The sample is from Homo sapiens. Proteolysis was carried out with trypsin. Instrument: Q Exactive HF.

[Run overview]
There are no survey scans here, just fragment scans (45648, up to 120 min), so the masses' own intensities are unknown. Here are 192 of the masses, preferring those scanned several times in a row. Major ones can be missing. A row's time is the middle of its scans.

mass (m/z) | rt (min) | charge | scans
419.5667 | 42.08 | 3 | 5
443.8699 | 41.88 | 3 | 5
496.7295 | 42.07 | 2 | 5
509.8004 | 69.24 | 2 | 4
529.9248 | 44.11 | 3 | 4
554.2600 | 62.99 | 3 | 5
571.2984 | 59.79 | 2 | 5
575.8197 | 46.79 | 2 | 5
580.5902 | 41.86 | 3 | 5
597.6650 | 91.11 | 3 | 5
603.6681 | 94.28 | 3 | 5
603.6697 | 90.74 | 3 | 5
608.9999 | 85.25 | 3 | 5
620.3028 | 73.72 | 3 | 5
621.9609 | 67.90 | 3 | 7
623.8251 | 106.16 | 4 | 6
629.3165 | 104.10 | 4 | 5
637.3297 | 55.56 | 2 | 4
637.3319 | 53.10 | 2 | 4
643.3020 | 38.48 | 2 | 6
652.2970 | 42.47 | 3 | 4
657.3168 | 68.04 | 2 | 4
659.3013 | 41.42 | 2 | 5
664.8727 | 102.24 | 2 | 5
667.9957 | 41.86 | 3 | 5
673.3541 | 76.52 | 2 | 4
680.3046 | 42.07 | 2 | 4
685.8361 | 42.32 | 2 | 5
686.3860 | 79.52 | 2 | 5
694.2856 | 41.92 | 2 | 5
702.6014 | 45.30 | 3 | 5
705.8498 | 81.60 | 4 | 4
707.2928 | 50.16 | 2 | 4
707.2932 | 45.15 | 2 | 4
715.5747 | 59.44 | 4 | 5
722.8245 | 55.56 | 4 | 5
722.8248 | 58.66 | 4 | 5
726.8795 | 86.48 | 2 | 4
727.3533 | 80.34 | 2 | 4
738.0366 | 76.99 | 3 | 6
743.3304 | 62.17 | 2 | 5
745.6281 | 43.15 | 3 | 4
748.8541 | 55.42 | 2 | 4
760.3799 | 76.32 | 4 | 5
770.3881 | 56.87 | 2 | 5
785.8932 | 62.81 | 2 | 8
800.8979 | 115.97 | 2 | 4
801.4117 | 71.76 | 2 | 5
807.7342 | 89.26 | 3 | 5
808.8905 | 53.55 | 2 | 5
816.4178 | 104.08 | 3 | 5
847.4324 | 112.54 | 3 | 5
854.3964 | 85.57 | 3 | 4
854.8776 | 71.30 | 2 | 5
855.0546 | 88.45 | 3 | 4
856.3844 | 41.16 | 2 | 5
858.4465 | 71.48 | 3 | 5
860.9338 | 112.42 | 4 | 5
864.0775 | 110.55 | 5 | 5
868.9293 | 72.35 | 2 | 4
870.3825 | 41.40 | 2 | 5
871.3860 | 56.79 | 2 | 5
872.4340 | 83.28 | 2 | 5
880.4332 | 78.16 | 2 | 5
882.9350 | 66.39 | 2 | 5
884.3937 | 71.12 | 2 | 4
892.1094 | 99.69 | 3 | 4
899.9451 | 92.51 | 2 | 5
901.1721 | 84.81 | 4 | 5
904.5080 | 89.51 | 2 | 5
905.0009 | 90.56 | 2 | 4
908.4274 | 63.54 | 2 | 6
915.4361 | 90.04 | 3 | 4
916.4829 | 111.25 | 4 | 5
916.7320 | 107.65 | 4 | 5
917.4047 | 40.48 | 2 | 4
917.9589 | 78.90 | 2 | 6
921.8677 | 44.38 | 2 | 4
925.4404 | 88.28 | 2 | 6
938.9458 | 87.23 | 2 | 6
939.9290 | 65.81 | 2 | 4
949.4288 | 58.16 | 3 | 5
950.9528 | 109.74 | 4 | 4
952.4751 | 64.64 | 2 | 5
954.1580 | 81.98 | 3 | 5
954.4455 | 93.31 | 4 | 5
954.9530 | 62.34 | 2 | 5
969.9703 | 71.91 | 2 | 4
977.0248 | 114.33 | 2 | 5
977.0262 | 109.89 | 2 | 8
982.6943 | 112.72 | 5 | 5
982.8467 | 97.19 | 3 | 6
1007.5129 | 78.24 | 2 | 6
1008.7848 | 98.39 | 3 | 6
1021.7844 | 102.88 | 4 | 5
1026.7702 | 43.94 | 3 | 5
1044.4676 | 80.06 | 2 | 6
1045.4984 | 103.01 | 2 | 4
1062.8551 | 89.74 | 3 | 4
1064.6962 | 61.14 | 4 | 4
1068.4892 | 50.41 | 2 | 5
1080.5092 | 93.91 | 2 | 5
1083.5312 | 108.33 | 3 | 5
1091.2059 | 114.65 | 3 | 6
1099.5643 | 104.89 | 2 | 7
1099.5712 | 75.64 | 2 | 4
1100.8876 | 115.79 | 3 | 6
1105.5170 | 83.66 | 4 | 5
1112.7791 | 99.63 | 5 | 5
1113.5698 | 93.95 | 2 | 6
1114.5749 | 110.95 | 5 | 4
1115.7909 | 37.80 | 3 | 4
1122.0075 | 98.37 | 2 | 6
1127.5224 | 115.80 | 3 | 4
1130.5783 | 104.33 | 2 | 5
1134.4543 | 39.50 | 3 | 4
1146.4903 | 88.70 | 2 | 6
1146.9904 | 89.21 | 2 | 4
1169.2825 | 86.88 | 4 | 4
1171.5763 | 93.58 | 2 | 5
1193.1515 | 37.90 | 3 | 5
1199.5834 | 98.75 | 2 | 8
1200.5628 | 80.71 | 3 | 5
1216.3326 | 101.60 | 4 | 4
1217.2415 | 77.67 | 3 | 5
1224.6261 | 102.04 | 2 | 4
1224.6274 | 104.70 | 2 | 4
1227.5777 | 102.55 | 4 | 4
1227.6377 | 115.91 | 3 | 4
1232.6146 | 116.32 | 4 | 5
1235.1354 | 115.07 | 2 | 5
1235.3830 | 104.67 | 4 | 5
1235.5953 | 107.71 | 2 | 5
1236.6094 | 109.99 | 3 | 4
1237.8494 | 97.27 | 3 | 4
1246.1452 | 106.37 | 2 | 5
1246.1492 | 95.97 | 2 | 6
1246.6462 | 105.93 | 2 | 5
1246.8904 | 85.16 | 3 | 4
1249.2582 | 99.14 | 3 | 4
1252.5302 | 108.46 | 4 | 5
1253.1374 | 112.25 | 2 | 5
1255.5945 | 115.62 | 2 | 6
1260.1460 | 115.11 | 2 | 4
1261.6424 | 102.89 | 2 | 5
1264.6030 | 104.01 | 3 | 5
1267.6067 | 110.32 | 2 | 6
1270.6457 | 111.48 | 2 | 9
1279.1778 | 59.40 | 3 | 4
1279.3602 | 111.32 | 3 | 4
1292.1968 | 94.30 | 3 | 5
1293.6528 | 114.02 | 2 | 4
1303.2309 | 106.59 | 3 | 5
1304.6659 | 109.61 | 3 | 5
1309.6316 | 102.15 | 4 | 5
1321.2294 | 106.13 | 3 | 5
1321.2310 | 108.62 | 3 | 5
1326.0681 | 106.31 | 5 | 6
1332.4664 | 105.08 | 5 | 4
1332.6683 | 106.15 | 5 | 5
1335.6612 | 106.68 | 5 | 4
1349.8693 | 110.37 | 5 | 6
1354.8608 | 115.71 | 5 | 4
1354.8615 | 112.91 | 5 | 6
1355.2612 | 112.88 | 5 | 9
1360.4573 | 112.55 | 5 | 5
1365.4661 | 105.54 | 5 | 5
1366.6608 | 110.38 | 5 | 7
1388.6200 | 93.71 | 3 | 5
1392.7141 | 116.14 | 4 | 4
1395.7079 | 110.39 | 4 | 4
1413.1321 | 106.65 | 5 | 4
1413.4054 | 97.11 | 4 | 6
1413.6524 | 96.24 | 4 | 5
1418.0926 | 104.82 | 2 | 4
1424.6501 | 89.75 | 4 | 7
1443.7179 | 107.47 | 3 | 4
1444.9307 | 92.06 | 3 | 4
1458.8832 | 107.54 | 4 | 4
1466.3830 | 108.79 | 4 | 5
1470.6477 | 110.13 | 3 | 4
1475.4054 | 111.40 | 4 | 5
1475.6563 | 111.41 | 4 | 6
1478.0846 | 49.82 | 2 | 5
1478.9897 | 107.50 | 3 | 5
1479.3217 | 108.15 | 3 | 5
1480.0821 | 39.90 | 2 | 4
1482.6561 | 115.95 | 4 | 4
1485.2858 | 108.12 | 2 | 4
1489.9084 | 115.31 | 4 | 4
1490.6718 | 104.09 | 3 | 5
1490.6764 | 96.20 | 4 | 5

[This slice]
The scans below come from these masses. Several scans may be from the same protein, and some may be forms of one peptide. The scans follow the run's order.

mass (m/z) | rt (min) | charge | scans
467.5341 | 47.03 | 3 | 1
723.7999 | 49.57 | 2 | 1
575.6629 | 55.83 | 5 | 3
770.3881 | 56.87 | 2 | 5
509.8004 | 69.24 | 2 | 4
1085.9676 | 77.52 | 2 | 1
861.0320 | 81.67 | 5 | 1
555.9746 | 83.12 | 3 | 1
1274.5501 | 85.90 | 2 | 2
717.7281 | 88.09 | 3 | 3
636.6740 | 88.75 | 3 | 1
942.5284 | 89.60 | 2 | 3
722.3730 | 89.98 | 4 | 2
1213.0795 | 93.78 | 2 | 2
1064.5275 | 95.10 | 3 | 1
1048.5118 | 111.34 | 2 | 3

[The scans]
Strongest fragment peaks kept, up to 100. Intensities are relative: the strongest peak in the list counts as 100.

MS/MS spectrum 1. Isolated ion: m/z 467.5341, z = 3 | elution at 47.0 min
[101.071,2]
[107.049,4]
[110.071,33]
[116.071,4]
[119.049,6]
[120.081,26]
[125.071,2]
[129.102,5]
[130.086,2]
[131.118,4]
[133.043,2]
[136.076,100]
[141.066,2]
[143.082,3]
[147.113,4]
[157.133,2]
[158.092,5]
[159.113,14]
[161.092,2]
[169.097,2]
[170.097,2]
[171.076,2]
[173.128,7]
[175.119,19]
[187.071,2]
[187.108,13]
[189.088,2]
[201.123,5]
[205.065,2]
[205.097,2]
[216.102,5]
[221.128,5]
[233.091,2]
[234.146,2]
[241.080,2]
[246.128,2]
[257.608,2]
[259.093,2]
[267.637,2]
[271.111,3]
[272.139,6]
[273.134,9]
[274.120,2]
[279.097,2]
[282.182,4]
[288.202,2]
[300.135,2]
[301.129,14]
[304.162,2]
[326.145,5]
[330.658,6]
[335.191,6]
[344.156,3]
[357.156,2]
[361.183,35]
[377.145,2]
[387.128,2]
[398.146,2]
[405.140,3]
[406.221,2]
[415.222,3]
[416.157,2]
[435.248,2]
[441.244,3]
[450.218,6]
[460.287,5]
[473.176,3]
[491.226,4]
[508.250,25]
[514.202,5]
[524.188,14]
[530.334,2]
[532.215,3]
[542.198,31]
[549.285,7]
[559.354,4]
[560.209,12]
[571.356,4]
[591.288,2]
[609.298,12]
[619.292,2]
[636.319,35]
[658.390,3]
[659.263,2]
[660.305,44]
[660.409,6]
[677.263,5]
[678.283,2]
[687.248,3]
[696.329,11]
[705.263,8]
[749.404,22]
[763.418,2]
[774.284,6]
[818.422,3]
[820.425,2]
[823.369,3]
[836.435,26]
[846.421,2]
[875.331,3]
Fragment matches:
- 175.119: y1
- 304.162: y2
- 361.183: y3
- 508.250: y4
- 609.298: y5
- 696.329: y6
- 301.129: b2
- 416.157: b3
- 473.176: b4
- 542.198: b5
- 705.263: b6
- 158.092: y1-NH3
- 344.156: y3-NH3
- 491.226: y4-NH3
- 591.288: y5-H2O
- 398.146: b3-H2O
- 524.188: b5-H2O
- 687.248: b6-H2O
- 774.284: b7-H2O
- 875.331: b8-H2O
- 273.134: a2
- 514.202: a5
- 677.263: a6
- 161.092: internal ST-CO
- 171.076: internal ST-H2O
- 187.071: internal GE
- 189.088: internal ST
- 205.097: internal FG
- 233.091: internal S[-18.0106]Y
- 279.097: internal YD
- 377.145: internal GS[-18.0106]YS
- 405.140: internal YDGS[-18.0106]
- 110.071: imm H
- 120.081: imm F
- 136.076: imm Y
Interpretation: HYDGS[-18.0106]YSTFGER
Confidence: likely
Protein: Alpha-2-macroglobulin (A2M, P01023), if the peptide is right

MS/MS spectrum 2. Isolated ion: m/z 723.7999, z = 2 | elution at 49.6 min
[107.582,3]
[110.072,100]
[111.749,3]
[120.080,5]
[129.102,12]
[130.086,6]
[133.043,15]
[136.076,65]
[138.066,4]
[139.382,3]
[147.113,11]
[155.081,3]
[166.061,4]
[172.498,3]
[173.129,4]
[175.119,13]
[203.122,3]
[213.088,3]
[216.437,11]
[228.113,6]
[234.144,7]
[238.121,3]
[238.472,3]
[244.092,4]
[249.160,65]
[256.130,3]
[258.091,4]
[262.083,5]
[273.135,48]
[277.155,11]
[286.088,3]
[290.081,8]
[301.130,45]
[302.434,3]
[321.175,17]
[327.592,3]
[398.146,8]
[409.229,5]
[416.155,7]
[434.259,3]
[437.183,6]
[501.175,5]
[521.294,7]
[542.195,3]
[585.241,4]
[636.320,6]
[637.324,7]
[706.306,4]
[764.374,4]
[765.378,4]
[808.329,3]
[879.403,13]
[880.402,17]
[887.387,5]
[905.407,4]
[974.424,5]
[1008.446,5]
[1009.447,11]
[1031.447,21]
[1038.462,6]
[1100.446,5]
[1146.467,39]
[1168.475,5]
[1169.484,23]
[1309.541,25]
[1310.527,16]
Fragment matches:
- 175.119: y1
- 887.387: y7
- 974.424: y8
- 1031.447: y9
- 1146.467: y10
- 1309.541: y11
- 301.130: b2
- 416.155: b3
- 706.306: y6-H2O
- 398.146: b3-H2O
- 542.195: b5-H2O
- 273.135: a2
- 110.072: imm H
- 120.080: imm F
- 136.076: imm Y
Interpretation: HYDGSYS[+27.9949]TFGER
Confidence: possible
Could also be: HYDGSYST[+27.9949]FGER (unlikely)
The site of the modification is ambiguous.
Protein: Alpha-2-macroglobulin (A2M, P01023)

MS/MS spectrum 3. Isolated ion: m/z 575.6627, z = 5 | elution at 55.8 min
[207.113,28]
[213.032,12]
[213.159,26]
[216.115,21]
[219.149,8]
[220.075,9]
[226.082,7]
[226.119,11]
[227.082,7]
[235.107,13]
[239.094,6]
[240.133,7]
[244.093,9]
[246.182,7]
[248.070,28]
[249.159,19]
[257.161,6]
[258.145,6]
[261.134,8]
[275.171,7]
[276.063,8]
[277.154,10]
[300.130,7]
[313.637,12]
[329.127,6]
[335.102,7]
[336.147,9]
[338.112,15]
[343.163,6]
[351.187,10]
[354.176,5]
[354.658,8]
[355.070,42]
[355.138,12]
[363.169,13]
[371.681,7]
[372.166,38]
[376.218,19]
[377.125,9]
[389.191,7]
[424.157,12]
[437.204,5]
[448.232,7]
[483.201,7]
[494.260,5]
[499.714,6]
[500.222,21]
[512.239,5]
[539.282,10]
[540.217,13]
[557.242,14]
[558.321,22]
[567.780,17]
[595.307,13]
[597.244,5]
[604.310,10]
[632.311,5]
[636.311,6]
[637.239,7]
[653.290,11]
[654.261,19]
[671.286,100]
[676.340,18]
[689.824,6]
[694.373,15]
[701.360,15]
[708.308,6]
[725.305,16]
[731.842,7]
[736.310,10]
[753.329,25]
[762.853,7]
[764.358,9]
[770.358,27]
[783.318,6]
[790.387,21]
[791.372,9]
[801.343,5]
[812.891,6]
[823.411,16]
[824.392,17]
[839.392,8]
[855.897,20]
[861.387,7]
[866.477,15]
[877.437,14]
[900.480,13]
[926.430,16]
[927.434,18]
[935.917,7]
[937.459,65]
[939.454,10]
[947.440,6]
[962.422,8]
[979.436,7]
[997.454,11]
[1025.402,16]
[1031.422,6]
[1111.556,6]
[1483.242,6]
Fragment matches:
- 275.171: y2
- 376.218: y3
- 539.282: y4
- 676.340: y5
- 226.119: y5^3+
- 790.387: y6
- 927.434: y7
- 1111.556: y9
- 762.853: y12^2+
- 855.897: y14^2+
- 935.917: y15^2+
- 979.436: y16^2+
- 653.290: y16^3+
- 372.166: b2
- 500.222: b3
- 557.242: b4
- 671.286: b5
- 770.358: b6
- 257.161: y2-H2O
- 258.145: y2-NH3
- 947.440: y16-CH4SO^2+
- 355.138: b2-NH3
- 483.201: b3-NH3
- 540.217: b4-NH3
- 654.261: b5-NH3
- 753.329: b6-NH3
- 216.115: a1
- 300.130: internal QGN
- 335.102: internal SC[+57.0215]S
Interpretation: [+57.0215]-WQQGNVFSC[+57.0215]SVM[+15.9949]HEALHNHYTQK
Confidence: possible
Protein: Immunoglobulin gamma-1 heavy chain (P0DOX5) (or a close relative), if the peptide is right

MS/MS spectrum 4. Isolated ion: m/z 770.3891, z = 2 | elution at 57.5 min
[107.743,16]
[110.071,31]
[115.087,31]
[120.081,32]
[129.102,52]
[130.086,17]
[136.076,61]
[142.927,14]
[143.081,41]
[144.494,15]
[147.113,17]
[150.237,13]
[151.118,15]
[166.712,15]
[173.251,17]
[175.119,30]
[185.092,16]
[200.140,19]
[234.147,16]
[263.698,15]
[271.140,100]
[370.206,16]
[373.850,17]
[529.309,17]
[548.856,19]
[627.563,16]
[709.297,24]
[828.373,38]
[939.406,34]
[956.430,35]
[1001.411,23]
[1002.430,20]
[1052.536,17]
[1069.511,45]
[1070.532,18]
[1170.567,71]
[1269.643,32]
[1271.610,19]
Fragment matches:
- 147.113: y1
- 234.147: y2
- 828.373: y8
- 956.430: y9
- 1069.511: y10
- 1170.567: y11
- 1269.643: y12
- 143.081: b2
- 271.140: b3
- 370.206: b4
- 129.102: y1-H2O
- 130.086: y1-NH3
- 939.406: y9-NH3
- 115.087: a2
- 120.081: imm F
Interpretation: AAQVTIQSSGTFS[+27.9949]SK
Confidence: unlikely
Could also be: AAQVTIQS[+27.9949]SGTFSSK (unlikely); AAQVTIQSS[+27.9949]GTFSSK (unlikely); AAQVTIQSSGT[+27.9949]FSSK (unlikely)
The site of the modification is ambiguous.
Protein: Alpha-2-macroglobulin (A2M, P01023)

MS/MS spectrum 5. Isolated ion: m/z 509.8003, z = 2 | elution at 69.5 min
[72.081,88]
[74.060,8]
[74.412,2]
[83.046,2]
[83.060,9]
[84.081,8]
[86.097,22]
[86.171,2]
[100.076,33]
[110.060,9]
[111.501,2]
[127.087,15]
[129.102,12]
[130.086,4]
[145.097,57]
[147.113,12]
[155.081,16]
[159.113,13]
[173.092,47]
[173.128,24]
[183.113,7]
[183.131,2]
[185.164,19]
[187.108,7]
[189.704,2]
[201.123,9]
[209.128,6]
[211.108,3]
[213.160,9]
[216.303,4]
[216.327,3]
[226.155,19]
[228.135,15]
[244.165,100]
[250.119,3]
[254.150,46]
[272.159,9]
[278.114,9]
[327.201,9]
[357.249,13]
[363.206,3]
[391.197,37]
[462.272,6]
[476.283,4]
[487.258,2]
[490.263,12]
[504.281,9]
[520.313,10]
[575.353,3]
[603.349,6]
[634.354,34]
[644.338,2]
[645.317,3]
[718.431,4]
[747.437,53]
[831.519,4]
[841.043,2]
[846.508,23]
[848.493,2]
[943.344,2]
Fragment matches:
- 147.113: y1
- 244.165: y2
- 357.249: y3
- 520.313: y4
- 634.354: y5
- 747.437: y6
- 846.508: y7
- 173.092: b2
- 272.159: b3
- 129.102: y1-H2O
- 130.086: y1-NH3
- 226.155: y2-H2O
- 155.081: b2-H2O
- 254.150: b3-H2O
- 644.338: b6-H2O
- 145.097: a2
- 173.128: internal TV-CO
- 183.113: internal TV-H2O
- 185.164: internal VL-CO
- 201.123: internal TV
- 213.160: internal VL
- 228.135: internal LN
- 250.119: internal NY-CO
- 278.114: internal NY
- 327.201: internal VLN
- 391.197: internal LNY
- 490.263: internal VLNY
- 504.281: internal LNYL
- 72.081: imm V
- 74.060: imm T
- 84.081: imm K-NH3
- 86.097: imm L/I
Interpretation: ATVLNYLPK
Confidence: confident
Protein: Alpha-2-macroglobulin (A2M, P01023) (or a close relative)

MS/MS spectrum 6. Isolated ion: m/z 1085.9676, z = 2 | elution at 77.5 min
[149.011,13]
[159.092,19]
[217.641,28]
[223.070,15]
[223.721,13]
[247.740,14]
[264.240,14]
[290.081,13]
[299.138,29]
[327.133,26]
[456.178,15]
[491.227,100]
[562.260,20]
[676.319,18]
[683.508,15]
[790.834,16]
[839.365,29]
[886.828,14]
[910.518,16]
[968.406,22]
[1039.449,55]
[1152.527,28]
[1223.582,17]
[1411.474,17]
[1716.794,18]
Fragment matches:
- 491.227: y4
- 562.260: y5
- 676.319: y6
- 839.365: y7
- 968.406: y8
- 1039.449: y9
- 1152.527: y10
- 1223.582: y11
- 327.133: b2
- 456.178: b3
- 299.138: a2
Interpretation: YYETDEFAIAEYNAPC[+57.0215]SK
Confidence: confident
Protein: Alpha-2-macroglobulin (A2M, P01023)

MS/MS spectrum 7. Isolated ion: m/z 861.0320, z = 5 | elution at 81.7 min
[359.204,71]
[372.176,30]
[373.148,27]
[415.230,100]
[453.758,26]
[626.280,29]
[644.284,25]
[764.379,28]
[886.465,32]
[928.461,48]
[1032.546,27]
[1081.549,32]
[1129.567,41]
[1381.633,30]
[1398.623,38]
Fragment matches: no ion series assigned
Interpretation: no confident match

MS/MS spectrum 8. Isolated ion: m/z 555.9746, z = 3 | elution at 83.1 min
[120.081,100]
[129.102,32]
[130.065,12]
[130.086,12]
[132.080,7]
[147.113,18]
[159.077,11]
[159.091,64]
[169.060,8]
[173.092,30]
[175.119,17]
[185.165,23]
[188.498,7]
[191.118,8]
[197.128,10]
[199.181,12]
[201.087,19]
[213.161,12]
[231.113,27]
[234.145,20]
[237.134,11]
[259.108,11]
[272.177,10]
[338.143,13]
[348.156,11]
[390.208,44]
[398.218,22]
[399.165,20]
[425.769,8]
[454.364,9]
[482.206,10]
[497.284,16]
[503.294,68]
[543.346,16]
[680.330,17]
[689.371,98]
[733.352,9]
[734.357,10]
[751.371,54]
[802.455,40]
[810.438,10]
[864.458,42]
Fragment matches:
- 175.119: y1
- 390.208: y3
- 503.294: y4
- 689.371: y5
- 802.455: y6
- 201.087: b2
- 338.143: b3
- 680.330: b6
- 751.371: b7
- 864.458: b8
- 733.352: b7-H2O
- 734.357: b7-NH3
- 173.092: a2
- 159.091: imm W
Interpretation: EAHITQALIWLSQR
Confidence: confident
Protein: Alpha-2-macroglobulin (A2M, P01023)

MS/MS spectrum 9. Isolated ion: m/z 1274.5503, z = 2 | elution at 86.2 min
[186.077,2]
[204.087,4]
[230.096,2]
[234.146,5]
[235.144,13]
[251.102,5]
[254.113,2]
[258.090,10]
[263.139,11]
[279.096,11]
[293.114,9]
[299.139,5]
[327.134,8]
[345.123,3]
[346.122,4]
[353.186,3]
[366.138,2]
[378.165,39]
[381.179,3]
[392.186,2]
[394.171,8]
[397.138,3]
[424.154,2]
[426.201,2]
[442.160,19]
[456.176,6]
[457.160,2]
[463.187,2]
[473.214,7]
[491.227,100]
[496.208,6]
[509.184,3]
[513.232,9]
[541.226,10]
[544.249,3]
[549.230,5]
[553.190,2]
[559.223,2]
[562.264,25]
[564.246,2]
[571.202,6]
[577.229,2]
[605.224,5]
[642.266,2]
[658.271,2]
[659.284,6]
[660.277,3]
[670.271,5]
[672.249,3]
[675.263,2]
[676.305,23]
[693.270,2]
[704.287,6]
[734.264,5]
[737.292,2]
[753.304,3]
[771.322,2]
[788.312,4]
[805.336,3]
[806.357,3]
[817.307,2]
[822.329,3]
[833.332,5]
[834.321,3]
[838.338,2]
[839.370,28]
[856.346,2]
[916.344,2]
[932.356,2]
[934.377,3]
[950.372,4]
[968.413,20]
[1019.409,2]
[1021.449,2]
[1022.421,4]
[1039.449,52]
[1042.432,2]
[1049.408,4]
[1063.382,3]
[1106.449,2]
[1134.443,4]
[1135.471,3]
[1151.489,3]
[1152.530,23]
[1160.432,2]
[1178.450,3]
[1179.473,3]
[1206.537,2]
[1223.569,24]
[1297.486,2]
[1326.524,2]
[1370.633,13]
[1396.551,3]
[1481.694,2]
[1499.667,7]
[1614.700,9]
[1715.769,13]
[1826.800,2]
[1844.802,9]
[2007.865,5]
Compared with scan 6, this peptide measures about 377.17 Da heavier. The peaks in common include scan 6's y4, y5, y6, y7, y8, y9, y10 and y11. Moved by the same mass: that scan's b2 to 704.287 (b5 here), b3 to 833.332 (b6 here).
Fragment matches:
- 234.146: y2
- 394.171: y3
- 491.227: y4
- 562.264: y5
- 676.305: y6
- 839.370: y7
- 968.413: y8
- 1039.449: y9
- 1152.530: y10
- 1223.569: y11
- 1370.633: y12
- 1499.667: y13
- 1614.700: y14
- 1715.769: y15
- 1844.802: y16
- 2007.865: y17
- 263.139: b2
- 378.165: b3
- 541.226: b4
- 704.287: b5
- 833.332: b6
- 934.377: b7
- 1049.408: b8
- 1178.450: b9
- 1396.551: b11
- 473.214: y4-H2O
- 544.249: y5-H2O
- 659.284: y6-NH3
- 1021.449: y9-H2O
- 1022.421: y9-NH3
- 1206.537: y11-NH3
- 1826.800: y16-H2O
- 1160.432: b9-H2O
- 235.144: a2
- 513.232: a4
- 805.336: a6
- 230.096: internal PC[+57.0215]-CO
- 251.102: internal YD-CO
- 258.090: internal PC[+57.0215]
- 279.096: internal YD
- 293.114: internal YE
- 299.139: internal YY-CO
- 327.134: internal YY
- 345.123: internal PC[+57.0215]S
- 346.122: internal ETD
- 442.160: internal YDY
- 456.176: internal YYE
- 509.184: internal YETD
- 571.202: internal DYYE
- 605.224: internal YDYY
Interpretation: VYDYYETDEFAIAEYNAPC[+57.0215]SK
Confidence: confident
Protein: Alpha-2-macroglobulin (A2M, P01023)

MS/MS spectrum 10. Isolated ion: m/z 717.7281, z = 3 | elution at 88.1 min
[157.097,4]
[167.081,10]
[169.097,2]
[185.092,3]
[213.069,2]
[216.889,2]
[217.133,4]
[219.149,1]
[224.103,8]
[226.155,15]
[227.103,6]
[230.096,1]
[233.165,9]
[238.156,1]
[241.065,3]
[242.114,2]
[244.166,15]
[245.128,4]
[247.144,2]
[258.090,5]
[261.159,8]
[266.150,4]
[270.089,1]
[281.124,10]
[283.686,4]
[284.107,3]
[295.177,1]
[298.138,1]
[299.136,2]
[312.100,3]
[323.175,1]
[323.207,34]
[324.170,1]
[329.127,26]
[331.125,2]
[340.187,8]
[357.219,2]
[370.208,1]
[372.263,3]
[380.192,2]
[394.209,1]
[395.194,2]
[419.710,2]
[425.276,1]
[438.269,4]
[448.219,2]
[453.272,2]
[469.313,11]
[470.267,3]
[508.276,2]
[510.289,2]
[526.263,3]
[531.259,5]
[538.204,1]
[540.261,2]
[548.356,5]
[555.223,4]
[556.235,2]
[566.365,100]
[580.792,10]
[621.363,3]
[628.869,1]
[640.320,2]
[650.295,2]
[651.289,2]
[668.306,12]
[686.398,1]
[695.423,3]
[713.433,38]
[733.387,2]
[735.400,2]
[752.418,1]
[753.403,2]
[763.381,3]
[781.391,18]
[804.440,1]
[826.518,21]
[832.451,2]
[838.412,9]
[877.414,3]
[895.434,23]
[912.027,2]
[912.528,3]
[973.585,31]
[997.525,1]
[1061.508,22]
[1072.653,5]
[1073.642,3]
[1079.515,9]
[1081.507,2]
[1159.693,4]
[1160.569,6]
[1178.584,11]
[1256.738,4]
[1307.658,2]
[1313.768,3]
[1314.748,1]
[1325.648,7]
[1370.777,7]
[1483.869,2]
Fragment matches:
- 244.166: y2
- 372.263: y3
- 469.313: y4
- 566.365: y5
- 283.686: y5^2+
- 713.433: y6
- 357.219: y6^2+
- 826.518: y7
- 973.585: y8
- 1072.653: y9
- 1159.693: y10
- 1256.738: y11
- 628.869: y11^2+
- 1313.768: y12
- 1370.777: y13
- 1483.869: y14
- 912.027: y17^2+
- 258.090: b2
- 329.127: b3
- 555.223: b5
- 668.306: b6
- 781.391: b7
- 838.412: b8
- 895.434: b9
- 1079.515: b11
- 1178.584: b12
- 1325.648: b13
- 226.155: y2-H2O
- 650.295: b6-H2O
- 763.381: b7-H2O
- 877.414: b9-H2O
- 1061.508: b11-H2O
- 1160.569: b12-H2O
- 230.096: a2
- 157.097: internal PS-CO
- 167.081: internal PS-H2O
- 169.097: internal PA
- 185.092: internal PS
- 217.133: internal FP-CO
- 219.149: internal VF-CO
- 224.103: internal GPS-H2O
- 227.103: internal PE
- 233.165: internal FL-CO
- 242.114: internal GPS
- 245.128: internal FP
- 247.144: internal VF
- 261.159: internal FL
- 266.150: internal PAP
- 298.138: internal APE
- 299.136: internal GGPS
- 323.207: internal PPK
- 340.187: internal PEL
- 395.194: internal PAPE
- 453.272: internal PELL
- 508.276: internal PAPEL
- 510.289: internal PELLG
- 621.363: internal PAPELL
- 912.528: y17^2+ iso1
Interpretation: C[+57.0215]PAPELLGGPSVFLFPPKPK
Confidence: probable
Protein: Immunoglobulin gamma-1 heavy chain (P0DOX5) (or a close relative)

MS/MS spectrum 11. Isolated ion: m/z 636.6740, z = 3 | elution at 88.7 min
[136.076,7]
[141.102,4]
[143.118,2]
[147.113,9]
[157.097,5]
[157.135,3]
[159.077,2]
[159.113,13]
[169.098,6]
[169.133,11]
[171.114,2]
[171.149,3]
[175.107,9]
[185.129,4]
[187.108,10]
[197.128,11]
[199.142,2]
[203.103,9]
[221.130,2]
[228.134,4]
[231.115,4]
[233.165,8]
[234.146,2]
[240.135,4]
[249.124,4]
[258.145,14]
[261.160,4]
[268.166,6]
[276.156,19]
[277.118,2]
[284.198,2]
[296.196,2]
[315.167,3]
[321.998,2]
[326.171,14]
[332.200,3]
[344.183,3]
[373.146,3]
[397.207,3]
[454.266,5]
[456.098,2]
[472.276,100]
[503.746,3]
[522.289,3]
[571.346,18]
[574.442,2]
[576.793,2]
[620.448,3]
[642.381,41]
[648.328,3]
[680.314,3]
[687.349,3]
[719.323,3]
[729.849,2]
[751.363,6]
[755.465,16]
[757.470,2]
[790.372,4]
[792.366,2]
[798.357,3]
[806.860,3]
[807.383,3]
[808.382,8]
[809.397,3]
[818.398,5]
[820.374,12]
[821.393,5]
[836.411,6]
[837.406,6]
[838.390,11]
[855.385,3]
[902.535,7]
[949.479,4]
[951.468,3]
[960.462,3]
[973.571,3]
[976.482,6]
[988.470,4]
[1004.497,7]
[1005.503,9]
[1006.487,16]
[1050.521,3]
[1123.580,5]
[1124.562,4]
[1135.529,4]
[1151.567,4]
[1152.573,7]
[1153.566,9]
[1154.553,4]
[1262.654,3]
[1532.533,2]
Fragment matches:
- 147.113: y1
- 276.156: y2
- 472.276: y4
- 571.346: y5
- 642.381: y6
- 755.465: y7
- 902.535: y8
- 973.571: y9
- 187.108: b2
- 680.314: b6
- 751.363: b7
- 838.390: b8
- 1006.487: b10
- 258.145: y2-H2O
- 454.266: y4-H2O
- 169.098: b2-H2O
- 268.166: b3-H2O
- 397.207: b4-NH3
- 820.374: b8-H2O
- 988.470: b10-H2O
- 1135.529: b11-H2O
- 159.113: a2
- 143.118: internal AV-CO
- 157.135: internal LA-CO
- 159.077: internal AS
- 169.133: internal VP-CO
- 171.114: internal AV
- 185.129: internal LA
- 197.128: internal VP
- 228.134: internal VQ
- 233.165: internal FL-CO
- 261.160: internal FL
- 284.198: internal LAV
- 296.196: internal VPV
- 315.167: internal SVQ
- 326.171: internal PVE
- 332.200: internal AFL
Interpretation: VSVQLEASPAFLAVPVEK with an aluminium ion in place of three protons (+23.958 Da); the site is not settled
Confidence: probable
Protein: Alpha-2-macroglobulin (A2M, P01023)

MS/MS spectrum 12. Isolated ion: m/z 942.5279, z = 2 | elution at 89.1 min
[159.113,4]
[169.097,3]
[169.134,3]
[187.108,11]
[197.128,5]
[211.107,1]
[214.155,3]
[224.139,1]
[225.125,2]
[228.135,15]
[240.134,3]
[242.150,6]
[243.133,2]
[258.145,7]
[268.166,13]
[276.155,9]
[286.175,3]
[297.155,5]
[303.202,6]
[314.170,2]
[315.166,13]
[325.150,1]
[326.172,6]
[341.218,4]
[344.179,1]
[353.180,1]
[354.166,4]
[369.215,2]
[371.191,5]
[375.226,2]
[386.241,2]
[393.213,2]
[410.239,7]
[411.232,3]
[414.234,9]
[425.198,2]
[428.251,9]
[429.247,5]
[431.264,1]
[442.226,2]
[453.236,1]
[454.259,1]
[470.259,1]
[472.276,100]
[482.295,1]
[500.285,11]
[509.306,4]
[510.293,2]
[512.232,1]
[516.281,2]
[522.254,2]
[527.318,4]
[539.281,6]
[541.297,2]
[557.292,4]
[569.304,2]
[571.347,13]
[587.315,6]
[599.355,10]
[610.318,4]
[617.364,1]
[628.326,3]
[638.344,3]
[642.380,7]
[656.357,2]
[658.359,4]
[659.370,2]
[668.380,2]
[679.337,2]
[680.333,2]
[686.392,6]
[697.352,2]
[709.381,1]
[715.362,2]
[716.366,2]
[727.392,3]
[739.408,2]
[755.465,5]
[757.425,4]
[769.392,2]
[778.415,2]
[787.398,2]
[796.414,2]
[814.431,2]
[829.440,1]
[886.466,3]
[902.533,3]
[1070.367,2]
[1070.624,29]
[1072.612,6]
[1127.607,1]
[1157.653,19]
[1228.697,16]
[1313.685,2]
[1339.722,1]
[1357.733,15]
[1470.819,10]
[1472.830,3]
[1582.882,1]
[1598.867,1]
Against scan 11, this peptide measures about 23.96 Da lighter. Shared peaks include that scan's b2, y2, y4, y5, y6, y7 and y8. Shifted by that mass: scan 11's b6 to 656.357, b7 to 727.392, b8 to 814.431.
Fragment matches:
- 276.155: y2
- 375.226: y3
- 472.276: y4
- 571.347: y5
- 642.380: y6
- 755.465: y7
- 902.533: y8
- 1070.624: y10
- 1157.653: y11
- 1228.697: y12
- 1357.733: y13
- 1470.819: y14
- 1598.867: y15
- 187.108: b2
- 286.175: b3
- 414.234: b4
- 527.318: b5
- 656.357: b6
- 727.392: b7
- 814.431: b8
- 258.145: y2-H2O
- 1339.722: y13-H2O
- 169.097: b2-H2O
- 268.166: b3-H2O
- 509.306: b5-H2O
- 510.293: b5-NH3
- 638.344: b6-H2O
- 709.381: b7-H2O
- 796.414: b8-H2O
- 159.113: a2
- 386.241: a4
- 169.134: internal VP-CO
- 197.128: internal VP
- 214.155: internal QL-CO
- 225.125: internal LE-H2O
- 228.135: internal VQ
- 242.150: internal QL
- 243.133: internal LE
- 297.155: internal SVQ-H2O
- 314.170: internal LEA
- 315.166: internal SVQ
- 326.172: internal PVE
- 341.218: internal VQL
- 353.180: internal QLE-H2O
- 371.191: internal QLE
- 428.251: internal SVQL
- 429.247: internal PAFL
- 431.264: internal FLAV
- 442.226: internal QLEA
- 470.259: internal VQLE
- 500.285: internal PAFLA
- 599.355: internal PAFLAV
Interpretation: VSVQLEASPAFLAVPVEK
Confidence: confident
Protein: Alpha-2-macroglobulin (A2M, P01023)

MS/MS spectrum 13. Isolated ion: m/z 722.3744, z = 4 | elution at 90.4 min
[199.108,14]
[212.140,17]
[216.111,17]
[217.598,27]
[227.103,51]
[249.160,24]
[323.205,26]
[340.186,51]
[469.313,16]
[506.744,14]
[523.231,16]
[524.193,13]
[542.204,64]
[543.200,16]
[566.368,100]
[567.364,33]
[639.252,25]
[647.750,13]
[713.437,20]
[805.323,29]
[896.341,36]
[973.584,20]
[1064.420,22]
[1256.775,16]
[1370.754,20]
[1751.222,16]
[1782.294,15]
Fragment matches:
- 469.313: y4
- 566.368: y5
- 713.437: y6
- 973.584: y8
- 542.204: b4
- 639.252: b5
- 896.341: b7
- 1064.420: b9
- 524.193: b4-H2O
- 199.108: internal PE-CO
- 227.103: internal PE
- 323.205: internal PPK
- 340.186: internal PEL
- 523.231: internal PPC[+57.0215]PA
Interpretation: [+42.0106]-THTC[+57.0215]PPC[+57.0215]PAPELLGGPSVFLFPPKPK
Confidence: possible
Protein: Immunoglobulin gamma-1 heavy chain (P0DOX5) (or a close relative), if the peptide is right

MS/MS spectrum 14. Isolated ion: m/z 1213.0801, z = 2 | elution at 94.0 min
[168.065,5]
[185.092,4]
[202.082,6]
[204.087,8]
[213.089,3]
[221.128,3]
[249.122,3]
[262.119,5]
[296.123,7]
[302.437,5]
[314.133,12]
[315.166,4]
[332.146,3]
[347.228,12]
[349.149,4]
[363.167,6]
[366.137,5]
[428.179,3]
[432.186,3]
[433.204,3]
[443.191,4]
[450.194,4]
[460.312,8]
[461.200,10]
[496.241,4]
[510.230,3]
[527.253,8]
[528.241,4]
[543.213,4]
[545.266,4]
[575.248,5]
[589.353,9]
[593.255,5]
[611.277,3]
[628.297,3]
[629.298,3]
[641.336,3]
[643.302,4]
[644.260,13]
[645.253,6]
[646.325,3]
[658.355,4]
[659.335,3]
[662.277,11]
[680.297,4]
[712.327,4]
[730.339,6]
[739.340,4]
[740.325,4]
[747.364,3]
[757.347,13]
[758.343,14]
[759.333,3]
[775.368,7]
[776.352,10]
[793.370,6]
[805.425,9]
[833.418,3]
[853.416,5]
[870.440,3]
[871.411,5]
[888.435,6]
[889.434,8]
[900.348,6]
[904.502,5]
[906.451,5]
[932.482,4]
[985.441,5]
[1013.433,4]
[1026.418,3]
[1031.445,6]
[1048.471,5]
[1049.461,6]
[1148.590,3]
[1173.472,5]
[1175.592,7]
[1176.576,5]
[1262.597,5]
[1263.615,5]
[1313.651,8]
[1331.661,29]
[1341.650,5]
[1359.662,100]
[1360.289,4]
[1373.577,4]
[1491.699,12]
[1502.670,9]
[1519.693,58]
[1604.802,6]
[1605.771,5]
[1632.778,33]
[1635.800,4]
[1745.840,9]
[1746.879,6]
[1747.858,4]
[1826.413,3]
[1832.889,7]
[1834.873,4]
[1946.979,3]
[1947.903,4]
Fragment matches:
- 347.228: y3
- 460.312: y4
- 589.353: y5
- 805.425: y7
- 904.502: y8
- 1262.597: y12
- 1359.662: y13
- 1519.693: y14
- 1632.778: y15
- 1745.840: y16
- 1832.889: y17
- 332.146: b3
- 593.255: b5
- 680.297: b6
- 793.370: b7
- 906.451: b8
- 1341.650: y13-H2O
- 1502.670: y14-NH3
- 213.089: b2-H2O
- 314.133: b3-H2O
- 461.200: b4-H2O
- 575.248: b5-H2O
- 662.277: b6-H2O
- 775.368: b7-H2O
- 776.352: b7-NH3
- 888.435: b8-H2O
- 889.434: b8-NH3
- 1048.471: b9-H2O
- 1049.461: b9-NH3
- 202.082: internal NS
- 221.128: internal TF-CO
- 249.122: internal TF
- 262.119: internal FN
- 315.166: internal NSL
- 349.149: internal FNS
- 363.167: internal TFN
- 450.194: internal TFNS
Interpretation: ETTFNSLLC[+57.0215]PS[+27.9949]GGEVSEELSLK
Confidence: unlikely
Could also be: ETTFNSLLC[+57.0215]PSGGEVS[+27.9949]EELSLK (unlikely)
The site of the modification is ambiguous.
Protein: Alpha-2-macroglobulin (A2M, P01023), if the peptide is right

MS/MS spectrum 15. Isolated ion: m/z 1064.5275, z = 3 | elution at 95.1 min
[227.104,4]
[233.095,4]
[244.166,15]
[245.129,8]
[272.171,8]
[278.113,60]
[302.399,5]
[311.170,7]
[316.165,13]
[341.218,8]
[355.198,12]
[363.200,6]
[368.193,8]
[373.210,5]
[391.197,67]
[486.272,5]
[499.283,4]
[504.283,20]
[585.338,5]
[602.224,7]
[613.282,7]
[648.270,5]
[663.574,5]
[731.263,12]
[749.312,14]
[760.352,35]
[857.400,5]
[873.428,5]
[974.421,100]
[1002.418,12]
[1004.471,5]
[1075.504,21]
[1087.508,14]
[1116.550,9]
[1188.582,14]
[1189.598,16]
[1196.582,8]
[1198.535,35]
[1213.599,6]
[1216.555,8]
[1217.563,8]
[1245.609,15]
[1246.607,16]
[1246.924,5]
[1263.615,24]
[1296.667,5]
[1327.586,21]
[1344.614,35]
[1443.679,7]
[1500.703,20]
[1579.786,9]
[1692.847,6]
Fragment matches:
- 244.166: y2
- 373.210: y3
- 648.270: y5
- 749.312: y6
- 974.421: y8
- 1087.508: y9
- 1216.555: y10
- 1344.614: y11
- 1443.679: y12
- 1500.703: y13
- 278.113: b2
- 391.197: b3
- 504.283: b4
- 1116.550: b9
- 1263.615: b10
- 355.198: y3-H2O
- 1198.535: y10-H2O
- 1327.586: y11-NH3
- 486.272: b4-H2O
- 1245.609: b10-H2O
- 1246.607: b10-NH3
- 1213.599: b21-NH3^2+
- 363.200: a3
- 227.104: internal PE
- 245.129: internal FP
- 316.165: internal PFA
- 341.218: internal NIL
- 585.338: internal PFALGV
- 602.224: internal PQTC[+57.0215]D
- 613.282: internal PEKEE
- 731.263: internal PQTC[+57.0215]DE
- 760.352: internal PEKEEF
- 1217.563: y10 iso1
Interpretation: YNILPEKEEFPFALGVQT[+27.9949]LPQTC[+57.0215]DEPK
Confidence: probable
Protein: Alpha-2-macroglobulin (A2M, P01023)

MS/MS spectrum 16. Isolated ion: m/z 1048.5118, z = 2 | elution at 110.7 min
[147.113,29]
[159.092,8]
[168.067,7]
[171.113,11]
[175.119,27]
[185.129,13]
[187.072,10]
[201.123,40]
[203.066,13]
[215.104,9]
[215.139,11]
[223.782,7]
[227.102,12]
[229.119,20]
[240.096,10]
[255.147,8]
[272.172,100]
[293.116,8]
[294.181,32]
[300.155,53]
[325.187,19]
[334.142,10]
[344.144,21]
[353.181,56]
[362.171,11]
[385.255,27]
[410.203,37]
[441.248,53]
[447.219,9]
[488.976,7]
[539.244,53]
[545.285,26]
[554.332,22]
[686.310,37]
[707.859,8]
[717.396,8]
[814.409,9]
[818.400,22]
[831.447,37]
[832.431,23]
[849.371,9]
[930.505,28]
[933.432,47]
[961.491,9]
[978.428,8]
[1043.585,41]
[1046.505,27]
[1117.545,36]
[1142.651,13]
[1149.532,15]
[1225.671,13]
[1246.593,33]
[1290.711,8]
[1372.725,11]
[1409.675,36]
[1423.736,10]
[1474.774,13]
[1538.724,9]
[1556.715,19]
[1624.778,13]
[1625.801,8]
Fragment matches:
- 147.113: y1
- 294.181: y2
- 441.248: y3
- 554.332: y4
- 717.396: y5
- 930.505: y7
- 1043.585: y8
- 1142.651: y9
- 229.119: b2
- 344.144: b3
- 814.409: y6-NH3
- 1372.725: y11-CH4SO
- 201.123: a2
Interpretation: DLDSQTM[+15.9949]M[+15.9949]VLVNYIFFK
Confidence: confident
Protein: Alpha-1-antichymotrypsin (SERPINA3, P01011)

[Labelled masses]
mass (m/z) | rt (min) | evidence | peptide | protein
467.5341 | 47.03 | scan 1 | HYDGS[-18.0106]YSTFGER (uncertain) | A2M, if the peptide is right
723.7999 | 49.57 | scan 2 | HYDGSYS[+27.9949]TFGER (site uncertain) | A2M
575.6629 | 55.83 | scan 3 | [+57.0215]-WQQGNVFSC[+57.0215]SVM[+15.9949]HEALHNHYTQK (uncertain) | Immunoglobulin gamma-1 heavy chain (P0DOX5) (or a close relative), if the peptide is right
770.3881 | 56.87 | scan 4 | AAQVTIQSSGTFS[+27.9949]SK (site uncertain) | A2M
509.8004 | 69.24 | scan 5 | ATVLNYLPK | A2M (or a close relative)
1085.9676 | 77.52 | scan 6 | YYETDEFAIAEYNAPC[+57.0215]SK | A2M
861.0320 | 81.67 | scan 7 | not assigned | -
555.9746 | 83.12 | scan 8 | EAHITQALIWLSQR | A2M
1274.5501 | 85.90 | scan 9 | VYDYYETDEFAIAEYNAPC[+57.0215]SK | A2M
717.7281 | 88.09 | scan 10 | C[+57.0215]PAPELLGGPSVFLFPPKPK | Immunoglobulin gamma-1 heavy chain (P0DOX5) (or a close relative)
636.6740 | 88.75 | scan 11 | VSVQLEASPAFLAVPVEK with an aluminium ion in place of three protons (+23.958 Da) (unlocalised) | A2M
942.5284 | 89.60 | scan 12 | VSVQLEASPAFLAVPVEK | A2M
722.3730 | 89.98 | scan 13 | [+42.0106]-THTC[+57.0215]PPC[+57.0215]PAPELLGGPSVFLFPPKPK (only a guess) | Immunoglobulin gamma-1 heavy chain (P0DOX5) (or a close relative), if the peptide is right
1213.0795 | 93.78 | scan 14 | ETTFNSLLC[+57.0215]PS[+27.9949]GGEVSEELSLK (only a guess) | A2M, if the peptide is right
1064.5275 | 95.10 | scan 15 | YNILPEKEEFPFALGVQT[+27.9949]LPQTC[+57.0215]DEPK | A2M
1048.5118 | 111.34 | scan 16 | DLDSQTM[+15.9949]M[+15.9949]VLVNYIFFK | SERPINA3

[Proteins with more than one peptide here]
- Scans 2, 4, 5, 6, 8, 9, 11, 12 and 15: 8 peptides of Alpha-2-macroglobulin (A2M, P01023). These scans cover residues 812-820, 824-841, 1020-1031, 1060-1073, 1275-1289, 1330-1356 and 1449-1469 of its 1474 residues. 1 of the peptides could also come from a close relative. Scans 1 and 14 may belong here too.